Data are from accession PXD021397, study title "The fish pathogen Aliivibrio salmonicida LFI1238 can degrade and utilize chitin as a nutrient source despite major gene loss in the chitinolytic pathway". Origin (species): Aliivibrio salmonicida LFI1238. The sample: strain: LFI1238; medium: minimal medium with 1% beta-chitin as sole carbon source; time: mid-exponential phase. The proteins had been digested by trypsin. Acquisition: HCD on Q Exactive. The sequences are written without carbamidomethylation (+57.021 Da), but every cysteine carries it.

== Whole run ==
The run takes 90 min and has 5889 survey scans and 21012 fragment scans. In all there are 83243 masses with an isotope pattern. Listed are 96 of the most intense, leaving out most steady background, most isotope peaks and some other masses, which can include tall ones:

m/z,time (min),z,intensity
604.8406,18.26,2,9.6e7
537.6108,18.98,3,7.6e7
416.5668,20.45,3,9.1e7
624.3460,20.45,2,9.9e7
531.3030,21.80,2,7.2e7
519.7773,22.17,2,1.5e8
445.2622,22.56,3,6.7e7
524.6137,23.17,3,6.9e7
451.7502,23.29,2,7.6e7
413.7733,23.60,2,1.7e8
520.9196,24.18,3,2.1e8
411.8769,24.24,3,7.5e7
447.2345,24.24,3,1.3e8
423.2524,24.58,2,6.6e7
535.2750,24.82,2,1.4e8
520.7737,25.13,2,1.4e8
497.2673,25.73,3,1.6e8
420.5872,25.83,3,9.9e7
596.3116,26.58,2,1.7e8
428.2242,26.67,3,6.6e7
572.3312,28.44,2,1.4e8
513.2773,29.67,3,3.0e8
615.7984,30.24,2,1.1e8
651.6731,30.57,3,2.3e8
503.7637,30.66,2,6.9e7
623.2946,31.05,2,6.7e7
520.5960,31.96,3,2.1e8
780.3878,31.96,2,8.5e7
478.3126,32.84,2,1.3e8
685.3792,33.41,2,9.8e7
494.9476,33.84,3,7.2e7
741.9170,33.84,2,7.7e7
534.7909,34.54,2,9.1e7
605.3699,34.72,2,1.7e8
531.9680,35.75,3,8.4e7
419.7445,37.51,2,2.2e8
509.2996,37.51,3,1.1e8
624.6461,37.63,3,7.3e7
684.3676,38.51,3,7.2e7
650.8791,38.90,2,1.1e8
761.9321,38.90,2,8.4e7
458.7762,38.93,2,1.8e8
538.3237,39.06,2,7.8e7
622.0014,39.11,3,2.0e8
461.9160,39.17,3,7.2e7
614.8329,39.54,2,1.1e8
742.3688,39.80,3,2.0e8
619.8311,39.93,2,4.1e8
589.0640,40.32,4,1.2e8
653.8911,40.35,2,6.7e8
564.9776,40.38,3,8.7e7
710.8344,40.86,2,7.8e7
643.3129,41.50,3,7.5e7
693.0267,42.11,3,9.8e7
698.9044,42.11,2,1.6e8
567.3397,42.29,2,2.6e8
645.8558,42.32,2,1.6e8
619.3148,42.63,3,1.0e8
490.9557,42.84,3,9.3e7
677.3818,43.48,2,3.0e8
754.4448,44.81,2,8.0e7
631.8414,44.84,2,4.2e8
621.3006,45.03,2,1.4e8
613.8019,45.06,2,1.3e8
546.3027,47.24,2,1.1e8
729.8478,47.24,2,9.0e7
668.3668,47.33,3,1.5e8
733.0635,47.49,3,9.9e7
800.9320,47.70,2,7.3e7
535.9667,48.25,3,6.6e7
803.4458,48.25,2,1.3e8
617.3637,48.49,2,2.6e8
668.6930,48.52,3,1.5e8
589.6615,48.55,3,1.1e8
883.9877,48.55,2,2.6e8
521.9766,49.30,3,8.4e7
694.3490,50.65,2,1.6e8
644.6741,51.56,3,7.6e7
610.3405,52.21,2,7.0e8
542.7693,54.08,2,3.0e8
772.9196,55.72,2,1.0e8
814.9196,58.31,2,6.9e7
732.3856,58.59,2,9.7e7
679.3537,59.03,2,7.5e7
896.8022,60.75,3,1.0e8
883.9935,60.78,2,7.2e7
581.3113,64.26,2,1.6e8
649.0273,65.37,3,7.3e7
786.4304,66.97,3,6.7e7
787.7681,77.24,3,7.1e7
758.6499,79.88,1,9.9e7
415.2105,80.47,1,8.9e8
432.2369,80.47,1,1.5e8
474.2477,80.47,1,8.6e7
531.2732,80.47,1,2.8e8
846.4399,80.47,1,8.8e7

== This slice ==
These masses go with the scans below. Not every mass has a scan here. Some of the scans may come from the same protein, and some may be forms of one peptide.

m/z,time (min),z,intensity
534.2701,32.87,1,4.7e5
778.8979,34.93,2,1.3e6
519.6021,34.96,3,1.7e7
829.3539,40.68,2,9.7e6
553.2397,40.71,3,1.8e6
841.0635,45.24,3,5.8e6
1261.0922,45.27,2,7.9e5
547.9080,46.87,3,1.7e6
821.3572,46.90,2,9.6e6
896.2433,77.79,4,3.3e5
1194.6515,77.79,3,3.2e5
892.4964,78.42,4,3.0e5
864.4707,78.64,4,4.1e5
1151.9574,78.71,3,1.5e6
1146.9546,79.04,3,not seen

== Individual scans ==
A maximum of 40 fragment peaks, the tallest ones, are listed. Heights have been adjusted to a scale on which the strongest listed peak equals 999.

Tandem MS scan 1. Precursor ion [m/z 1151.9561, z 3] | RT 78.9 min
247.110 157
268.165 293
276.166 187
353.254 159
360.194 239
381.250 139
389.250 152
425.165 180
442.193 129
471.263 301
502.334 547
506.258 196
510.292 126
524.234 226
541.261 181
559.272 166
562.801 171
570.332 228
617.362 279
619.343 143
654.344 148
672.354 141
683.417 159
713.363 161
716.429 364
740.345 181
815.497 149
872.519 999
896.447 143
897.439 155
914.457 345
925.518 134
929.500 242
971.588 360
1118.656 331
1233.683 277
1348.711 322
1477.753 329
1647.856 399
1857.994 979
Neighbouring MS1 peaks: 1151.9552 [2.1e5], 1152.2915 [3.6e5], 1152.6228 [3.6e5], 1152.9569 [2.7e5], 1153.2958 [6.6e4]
Annotated peaks: y2+ = 276.166; y3+ = 389.250; y4+ = 502.334; y5+ = 617.362; y6+ = 716.429; y7+ = 815.497; y8+ = 872.519; y9+ = 971.588; y10+ = 1118.656; y11+ = 1233.683; y12+ = 1348.711; y13+ = 1477.753; y15+ = 1647.856; y17+ = 1857.994; y17++ = 929.500; b5+ = 559.272; b6+ = 672.354; b9+ = 914.457; b4-H2O+ = 442.193; b5-H2O+ = 541.261; b6-H2O+ = 654.344; b9-H2O+ = 896.447; M[+15.9949]V internal = 247.110; PIG internal = 268.165; IM[+15.9949]V internal = 360.194; LPIG internal = 381.250; PLIM[+15.9949] internal = 471.263; PIGIE internal = 510.292; PLIM[+15.9949]V internal = 570.332; PLIM[+15.9949]VL internal = 683.417
Best hit: QTETVLGANPLIM[+15.9949]VLPIGIEDDFVGVVDLLTR, probability 0.99

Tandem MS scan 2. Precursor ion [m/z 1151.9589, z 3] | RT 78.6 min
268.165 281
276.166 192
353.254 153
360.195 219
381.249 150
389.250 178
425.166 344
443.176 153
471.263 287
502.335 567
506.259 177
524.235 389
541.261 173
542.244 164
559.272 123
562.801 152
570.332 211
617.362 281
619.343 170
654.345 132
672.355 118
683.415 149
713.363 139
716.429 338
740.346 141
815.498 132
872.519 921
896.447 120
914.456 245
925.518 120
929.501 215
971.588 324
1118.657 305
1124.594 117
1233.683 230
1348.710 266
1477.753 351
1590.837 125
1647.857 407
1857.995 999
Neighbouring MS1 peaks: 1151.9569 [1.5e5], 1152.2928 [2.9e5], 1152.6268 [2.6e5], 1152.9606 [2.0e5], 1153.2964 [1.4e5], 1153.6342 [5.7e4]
The same precursor as scan 1 and at about the same time. Recurring here: scan 1's y9+, y10+, y11+, y12+, y13+, y15+, y17+ and y17++.
Annotated peaks: y2+ = 276.166; y3+ = 389.250; y4+ = 502.335; y5+ = 617.362; y6+ = 716.429; y7+ = 815.498; y8+ = 872.519; y9+ = 971.588; y10+ = 1118.657; y11+ = 1233.683; y12+ = 1348.710; y13+ = 1477.753; y14+ = 1590.837; y15+ = 1647.857; y17+ = 1857.995; y17++ = 929.501; b5+ = 559.272; b6+ = 672.355; b9+ = 914.456; b11+ = 1124.594; b4-NH3+ = 443.176; b5-H2O+ = 541.261; b5-NH3+ = 542.244; b6-H2O+ = 654.345; b9-H2O+ = 896.447; PIG internal = 268.165; IM[+15.9949]V internal = 360.195; LPIG internal = 381.249; PLIM[+15.9949] internal = 471.263; PLIM[+15.9949]V internal = 570.332; PLIM[+15.9949]VL internal = 683.415
Best hit: QTETVLGANPLIM[+15.9949]VLPIGIEDDFVGVVDLLTR, probability 0.99

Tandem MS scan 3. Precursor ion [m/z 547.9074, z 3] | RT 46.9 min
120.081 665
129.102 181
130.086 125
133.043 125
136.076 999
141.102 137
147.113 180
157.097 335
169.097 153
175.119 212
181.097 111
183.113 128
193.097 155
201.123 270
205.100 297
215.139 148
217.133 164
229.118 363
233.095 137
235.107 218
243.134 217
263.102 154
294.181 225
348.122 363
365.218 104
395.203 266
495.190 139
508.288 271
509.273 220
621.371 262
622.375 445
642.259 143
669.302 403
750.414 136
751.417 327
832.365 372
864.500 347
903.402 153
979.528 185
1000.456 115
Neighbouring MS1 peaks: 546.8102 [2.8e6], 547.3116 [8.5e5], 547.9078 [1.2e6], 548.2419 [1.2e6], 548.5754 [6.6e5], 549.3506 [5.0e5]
Annotated peaks: y1+ = 147.113; y2+ = 294.181; y3+ = 365.218; y3++ = 183.113; y5+ = 509.273; y6+ = 669.302; y7+ = 832.365; y8+ = 903.402; y9+ = 1000.456; b2+ = 233.095; b3+ = 348.122; b4+ = 495.190; b5+ = 642.259; y1-H2O+ = 129.102; y1-NH3+ = 130.086; a2+ = 205.100; PA-CO internal = 141.102; PA internal = 169.097; AY internal = 235.107; DF internal = 263.102; imm(F) = 120.081; imm(C(cam)) = 133.043; imm(Y) = 136.076
Best hit: TMDFFPAYCGSAFK, probability 0.99
Likely co-fragmented peptide: LDLEILGYR, 2+, precursor 546.31. Ions: y1+ = 175.119; b2+ = 229.118; y3+ = 395.203; y4+ = 508.288; y5+ = 621.371; y6+ = 750.414

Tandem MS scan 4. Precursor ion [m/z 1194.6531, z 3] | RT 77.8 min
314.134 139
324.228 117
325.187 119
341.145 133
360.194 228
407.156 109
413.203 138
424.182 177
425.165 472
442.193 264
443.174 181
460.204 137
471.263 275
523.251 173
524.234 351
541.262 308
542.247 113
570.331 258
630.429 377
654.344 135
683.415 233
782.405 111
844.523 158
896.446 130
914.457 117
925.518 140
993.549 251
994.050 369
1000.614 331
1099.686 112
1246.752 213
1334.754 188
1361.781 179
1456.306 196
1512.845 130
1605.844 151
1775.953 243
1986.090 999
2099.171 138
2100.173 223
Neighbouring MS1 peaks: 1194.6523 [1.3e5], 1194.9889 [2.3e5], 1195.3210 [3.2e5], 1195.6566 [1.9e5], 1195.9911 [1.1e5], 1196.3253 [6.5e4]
Relative to scan 2, this peptide measures about 128.08 Da heavier. Shared peaks include that scan's b9+. Moved by the same mass: scan 2's y4+ to 630.429 (y5+ here), y6+ to 844.523 (y7+ here), y8+ to 1000.614 (y9+ here), y9+ to 1099.686 (y10+ here), y10+ to 1246.752 (y11+ here).
Annotated peaks: y5+ = 630.429; y7+ = 844.523; y9+ = 1000.614; y10+ = 1099.686; y11+ = 1246.752; y12+ = 1361.781; y14+ = 1605.844; y16+ = 1775.953; y18+ = 1986.090; y18++ = 993.549; y19+ = 2099.171; y24++ = 1334.754; b4+ = 460.204; b9+ = 914.457; b3-H2O+ = 341.145; b4-H2O+ = 442.193; b4-NH3+ = 443.174; b5-H2O+ = 541.262; b5-NH3+ = 542.247; b6-H2O+ = 654.344; b8-H2O+ = 782.405; b9-H2O+ = 896.446; PLI internal = 324.228; NPL internal = 325.187; IM[+15.9949]V internal = 360.194; PLIM[+15.9949] internal = 471.263; PLIM[+15.9949]V internal = 570.331; PLIM[+15.9949]VL internal = 683.415; y18++ isotope = 994.050; y19+ isotope = 2100.173
Best hit: QTETVLGANPLIM[+15.9949]VLPIGIEDDFVGVVDLLTRK, probability 0.90

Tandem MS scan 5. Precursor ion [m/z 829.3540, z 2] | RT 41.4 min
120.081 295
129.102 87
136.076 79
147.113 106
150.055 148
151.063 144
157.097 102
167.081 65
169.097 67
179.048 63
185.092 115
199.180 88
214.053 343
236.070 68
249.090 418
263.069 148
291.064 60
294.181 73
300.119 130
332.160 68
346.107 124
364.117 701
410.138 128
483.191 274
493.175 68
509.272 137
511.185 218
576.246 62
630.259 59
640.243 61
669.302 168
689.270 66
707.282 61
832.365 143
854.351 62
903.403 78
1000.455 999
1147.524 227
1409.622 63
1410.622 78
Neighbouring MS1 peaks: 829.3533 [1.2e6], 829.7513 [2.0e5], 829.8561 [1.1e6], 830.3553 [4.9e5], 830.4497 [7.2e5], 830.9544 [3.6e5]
Relative to scan 3, this peptide measures about 15.99 Da heavier. The peaks in common include scan 3's y1+, y2+, y5+, y6+, y7+, y8+ and y9+. Moved by the same mass: that scan's b2+ to 249.090, b3+ to 364.117, b4+ to 511.185.
Annotated peaks: y1+ = 147.113; y2+ = 294.181; y5+ = 509.272; y6+ = 669.302; y7+ = 832.365; y8+ = 903.403; y9+ = 1000.455; y10+ = 1147.524; y12+ = 1409.622; b2+ = 249.090; b3+ = 364.117; b4+ = 511.185; y1-H2O+ = 129.102; b2-CH4SO+ = 185.092; b3-CH4SO+ = 300.119; b3-H2O+ = 346.107; b4-H2O+ = 493.175; b5-H2O+ = 640.243; a4+ = 483.191; PA internal = 169.097; M[+15.9949]D internal = 263.069; PAY internal = 332.160; M[+15.9949]DF internal = 410.138; imm(F) = 120.081; imm(Y) = 136.076; y12+ isotope = 1410.622
Best hit: TM[+15.9949]DFFPAYCGSAFK, probability 0.99

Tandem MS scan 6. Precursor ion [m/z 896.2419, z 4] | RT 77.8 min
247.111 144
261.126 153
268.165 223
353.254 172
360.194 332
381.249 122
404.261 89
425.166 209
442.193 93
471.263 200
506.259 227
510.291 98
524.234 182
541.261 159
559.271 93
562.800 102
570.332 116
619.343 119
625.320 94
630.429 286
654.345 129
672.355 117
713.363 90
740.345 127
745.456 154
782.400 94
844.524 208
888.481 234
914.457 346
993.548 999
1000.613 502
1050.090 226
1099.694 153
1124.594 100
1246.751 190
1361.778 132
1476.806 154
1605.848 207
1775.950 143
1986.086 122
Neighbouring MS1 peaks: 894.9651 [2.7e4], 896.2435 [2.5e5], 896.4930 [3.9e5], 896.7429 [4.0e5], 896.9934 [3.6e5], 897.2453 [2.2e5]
Same neutral mass as scan 4, at another charge and at about the same time. Shared peaks include that scan's y7+, y9+, y11+, y12+, y14+, y16+, y18+ and y18++.
Annotated peaks: y3+ = 404.261; y5+ = 630.429; y6+ = 745.456; y7+ = 844.524; y9+ = 1000.613; y11+ = 1246.751; y12+ = 1361.778; y13+ = 1476.806; y14+ = 1605.848; y16+ = 1775.950; y16++ = 888.481; y18+ = 1986.086; y18++ = 993.548; y19++ = 1050.090; b5+ = 559.271; b6+ = 672.355; b9+ = 914.457; b11+ = 1124.594; b4-H2O+ = 442.193; b5-H2O+ = 541.261; b6-H2O+ = 654.345; b8-H2O+ = 782.400; M[+15.9949]V internal = 247.111; IM[+15.9949] internal = 261.126; PIG internal = 268.165; IM[+15.9949]V internal = 360.194; LPIG internal = 381.249; PLIM[+15.9949] internal = 471.263; PIGIE internal = 510.291; PLIM[+15.9949]V internal = 570.332; PIGIED internal = 625.320
Best hit: QTETVLGANPLIM[+15.9949]VLPIGIEDDFVGVVDLLTRK, probability 0.99

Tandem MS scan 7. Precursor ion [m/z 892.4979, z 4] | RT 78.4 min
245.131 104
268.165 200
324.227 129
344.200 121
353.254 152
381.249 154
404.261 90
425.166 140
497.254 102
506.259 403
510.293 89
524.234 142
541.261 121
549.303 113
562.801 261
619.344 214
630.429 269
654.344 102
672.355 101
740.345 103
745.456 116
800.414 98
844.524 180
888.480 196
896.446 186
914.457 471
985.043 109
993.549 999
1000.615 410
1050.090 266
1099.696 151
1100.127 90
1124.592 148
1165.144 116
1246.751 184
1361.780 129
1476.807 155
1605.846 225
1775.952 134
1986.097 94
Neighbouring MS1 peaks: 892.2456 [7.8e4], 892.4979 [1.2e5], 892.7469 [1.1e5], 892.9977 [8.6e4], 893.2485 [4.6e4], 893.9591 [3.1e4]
Annotated peaks: y3+ = 404.261; y5+ = 630.429; y6+ = 745.456; y7+ = 844.524; y9+ = 1000.615; y11+ = 1246.751; y12+ = 1361.780; y13+ = 1476.807; y14+ = 1605.846; y16+ = 1775.952; y16++ = 888.480; y18+ = 1986.097; y18++ = 993.549; y19++ = 1050.090; y21++ = 1165.144; b6+ = 672.355; b8+ = 800.414; b9+ = 914.457; b11+ = 1124.592; y18-NH3++ = 985.043; b5-H2O+ = 541.261; b6-H2O+ = 654.344; b9-H2O+ = 896.446; IM internal = 245.131; PIG internal = 268.165; PLI internal = 324.227; IMV internal = 344.200; LPIG internal = 381.249; PIGIE internal = 510.293
Best hit: QTETVLGANPLIMVLPIGIEDDFVGVVDLLTRK picked at isotope +1, probability 0.99

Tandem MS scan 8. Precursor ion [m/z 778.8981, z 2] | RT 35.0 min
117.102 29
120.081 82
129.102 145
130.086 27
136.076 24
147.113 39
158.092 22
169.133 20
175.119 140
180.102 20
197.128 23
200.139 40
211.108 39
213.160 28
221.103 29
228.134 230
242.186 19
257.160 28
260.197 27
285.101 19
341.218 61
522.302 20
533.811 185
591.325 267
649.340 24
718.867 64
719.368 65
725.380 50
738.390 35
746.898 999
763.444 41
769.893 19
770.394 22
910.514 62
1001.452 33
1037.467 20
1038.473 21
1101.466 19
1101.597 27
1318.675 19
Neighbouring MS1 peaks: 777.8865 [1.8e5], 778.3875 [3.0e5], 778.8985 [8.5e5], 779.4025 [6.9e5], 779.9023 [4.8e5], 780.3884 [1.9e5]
Annotated peaks: y1+ = 175.119; y4+ = 522.302; y7+ = 763.444; y8+ = 910.514; y9++ = 533.811; y10++ = 591.325; y1-NH3+ = 158.092; y2-NH3+ = 257.160; b2-CH4SO+ = 197.128; b12-CH4SO+ = 1318.675; prec-CH4SO++ = 746.898; prec-H2O++ = 769.893; imm(F) = 120.081; prec-H2O++ isotope = 770.394
Best hit: IM[+15.9949]DDRFGALTFVR, probability 0.99

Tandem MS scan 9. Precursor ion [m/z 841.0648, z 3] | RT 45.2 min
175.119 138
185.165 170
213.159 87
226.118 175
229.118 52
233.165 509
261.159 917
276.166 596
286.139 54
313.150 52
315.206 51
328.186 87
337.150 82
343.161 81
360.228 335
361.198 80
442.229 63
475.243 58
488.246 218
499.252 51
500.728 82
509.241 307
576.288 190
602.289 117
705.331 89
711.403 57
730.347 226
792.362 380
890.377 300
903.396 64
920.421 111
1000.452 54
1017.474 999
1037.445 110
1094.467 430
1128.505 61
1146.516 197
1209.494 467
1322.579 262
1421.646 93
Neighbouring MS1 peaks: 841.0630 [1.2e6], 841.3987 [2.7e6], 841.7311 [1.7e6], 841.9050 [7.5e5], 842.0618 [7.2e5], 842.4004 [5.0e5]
Annotated peaks: y1+ = 175.119; y2+ = 361.198; y3+ = 475.243; y4+ = 576.288; y5+ = 705.331; y6+ = 792.362; y7+ = 920.421; y8+ = 1017.474; y8++ = 509.241; y9+ = 1146.516; b2+ = 213.159; b3+ = 328.186; b5+ = 442.229; b8+ = 711.403; y7-NH3+ = 903.396; y8-NH3+ = 1000.452; y8-NH3++ = 500.728; y9-H2O+ = 1128.505; a2+ = 185.165; LDG internal = 286.139; PQS internal = 313.150; LDGG internal = 343.161
Best hit: VLDGGIGVFCGSGGVEPQSETNWR, probability 0.99

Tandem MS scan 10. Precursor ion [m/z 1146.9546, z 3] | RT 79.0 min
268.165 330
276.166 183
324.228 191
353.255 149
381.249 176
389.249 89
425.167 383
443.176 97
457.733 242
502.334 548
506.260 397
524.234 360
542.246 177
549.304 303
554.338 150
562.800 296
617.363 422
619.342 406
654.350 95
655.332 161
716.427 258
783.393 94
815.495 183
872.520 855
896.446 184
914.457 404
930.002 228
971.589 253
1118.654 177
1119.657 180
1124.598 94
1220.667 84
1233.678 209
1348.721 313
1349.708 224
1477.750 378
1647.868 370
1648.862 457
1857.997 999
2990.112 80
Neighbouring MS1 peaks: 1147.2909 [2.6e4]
Annotated peaks: y2+ = 276.166; y3+ = 389.249; y4+ = 502.334; y5+ = 617.363; y6+ = 716.427; y7+ = 815.495; y8+ = 872.520; y9+ = 971.589; y10+ = 1118.654; y11+ = 1233.678; y12+ = 1348.721; y13+ = 1477.750; y15+ = 1647.868; y17+ = 1857.997; b9+ = 914.457; b11+ = 1124.598; b4-NH3+ = 443.176; b5-NH3+ = 542.246; b6-H2O+ = 654.350; b6-NH3+ = 655.332; b8-NH3+ = 783.393; b9-H2O+ = 896.446; b12-NH3+ = 1220.667; PIG internal = 268.165; PLI internal = 324.228; LPIG internal = 381.249; PLIMV internal = 554.338; y10+ isotope = 1119.657; y15+ isotope = 1648.862
Best hit: QTETVLGANPLIMVLPIGIEDDFVGVVDLLTR picked at isotope +1, probability 0.99

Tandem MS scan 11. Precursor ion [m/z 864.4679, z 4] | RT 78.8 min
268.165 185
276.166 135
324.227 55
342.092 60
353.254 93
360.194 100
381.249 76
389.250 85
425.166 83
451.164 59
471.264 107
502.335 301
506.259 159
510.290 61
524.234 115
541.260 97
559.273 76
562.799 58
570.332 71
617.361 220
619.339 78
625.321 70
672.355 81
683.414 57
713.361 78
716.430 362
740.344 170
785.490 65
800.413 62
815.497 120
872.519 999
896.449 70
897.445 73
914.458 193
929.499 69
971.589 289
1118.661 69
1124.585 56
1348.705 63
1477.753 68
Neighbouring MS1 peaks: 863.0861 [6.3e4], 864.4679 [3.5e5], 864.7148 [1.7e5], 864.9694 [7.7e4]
Annotated peaks: y2+ = 276.166; y3+ = 389.250; y4+ = 502.335; y5+ = 617.361; y6+ = 716.430; y7+ = 815.497; y8+ = 872.519; y9+ = 971.589; y10+ = 1118.661; y12+ = 1348.705; y13+ = 1477.753; y17++ = 929.499; b5+ = 559.273; b6+ = 672.355; b8+ = 800.413; b9+ = 914.458; b11+ = 1124.585; b5-H2O+ = 541.260; b9-H2O+ = 896.449; PIG internal = 268.165; PLI internal = 324.227; IM[+15.9949]V internal = 360.194; LPIG internal = 381.249; PLIM[+15.9949] internal = 471.264; PIGIE internal = 510.290; PLIM[+15.9949]V internal = 570.332; PIGIED internal = 625.321; PLIM[+15.9949]VL internal = 683.414; b9-H2O+ isotope = 897.445
Best hit: QTETVLGANPLIM[+15.9949]VLPIGIEDDFVGVVDLLTR picked at isotope +1, probability 0.99

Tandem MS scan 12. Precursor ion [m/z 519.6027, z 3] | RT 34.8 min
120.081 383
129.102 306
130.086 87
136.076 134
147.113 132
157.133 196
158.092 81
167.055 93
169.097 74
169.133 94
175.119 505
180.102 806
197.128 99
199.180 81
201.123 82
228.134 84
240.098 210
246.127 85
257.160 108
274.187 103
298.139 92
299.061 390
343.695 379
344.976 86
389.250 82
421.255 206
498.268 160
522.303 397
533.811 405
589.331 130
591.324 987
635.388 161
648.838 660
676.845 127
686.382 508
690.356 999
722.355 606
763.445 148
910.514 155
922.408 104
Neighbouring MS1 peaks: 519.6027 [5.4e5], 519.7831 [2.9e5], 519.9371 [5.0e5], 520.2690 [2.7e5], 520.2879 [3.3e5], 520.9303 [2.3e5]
Same neutral mass as scan 8, at another charge and at about the same time. Recurring here: scan 8's y1+, y4+, y7+, y8+, y9++ and y10++.
Annotated peaks: y1+ = 175.119; y2+ = 274.187; y3+ = 421.255; y4+ = 522.303; y5+ = 635.388; y7+ = 763.445; y8+ = 910.514; y9++ = 533.811; y10++ = 591.324; y11++ = 648.838; y12++ = 722.355; b8+ = 922.408; y1-NH3+ = 158.092; y2-NH3+ = 257.160; y12-CH4SO++ = 690.356; b2-CH4SO+ = 197.128; prec-CH4SO+++ = 498.268; imm(F) = 120.081
Best hit: IM[+15.9949]DDRFGALTFVR, probability 0.99

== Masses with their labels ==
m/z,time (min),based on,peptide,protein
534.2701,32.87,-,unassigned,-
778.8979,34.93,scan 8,IM[+15.9949]DDRFGALTFVR,fusA
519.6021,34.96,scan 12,IM[+15.9949]DDRFGALTFVR,fusA
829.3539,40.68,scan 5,TM[+15.9949]DFFPAYCGSAFK,fusA
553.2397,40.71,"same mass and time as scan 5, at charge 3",TM[+15.9949]DFFPAYCGSAFK,fusA
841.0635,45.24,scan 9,VLDGGIGVFCGSGGVEPQSETNWR,fusA
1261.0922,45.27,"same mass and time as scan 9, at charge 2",VLDGGIGVFCGSGGVEPQSETNWR,fusA
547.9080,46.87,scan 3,TMDFFPAYCGSAFK,fusA
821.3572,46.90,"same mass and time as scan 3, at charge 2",TMDFFPAYCGSAFK,fusA
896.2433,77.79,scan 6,QTETVLGANPLIM[+15.9949]VLPIGIEDDFVGVVDLLTRK,fusA
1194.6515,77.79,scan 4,QTETVLGANPLIM[+15.9949]VLPIGIEDDFVGVVDLLTRK,fusA
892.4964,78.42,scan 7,QTETVLGANPLIMVLPIGIEDDFVGVVDLLTRK picked at isotope +1,fusA
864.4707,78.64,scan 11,QTETVLGANPLIM[+15.9949]VLPIGIEDDFVGVVDLLTR picked at isotope +1,fusA
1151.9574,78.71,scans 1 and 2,QTETVLGANPLIM[+15.9949]VLPIGIEDDFVGVVDLLTR,fusA
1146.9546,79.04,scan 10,QTETVLGANPLIMVLPIGIEDDFVGVVDLLTR picked at isotope +1,fusA

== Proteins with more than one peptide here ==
- Scans 1, 2, 3, 4, 5, 6, 7, 8, 9, 10, 11 and 12: 5 peptides of Elongation factor G (fusA, B6ENH1). These scans cover residues 95-118, 147-179, 248-261 and 314-326 of its 694 residues.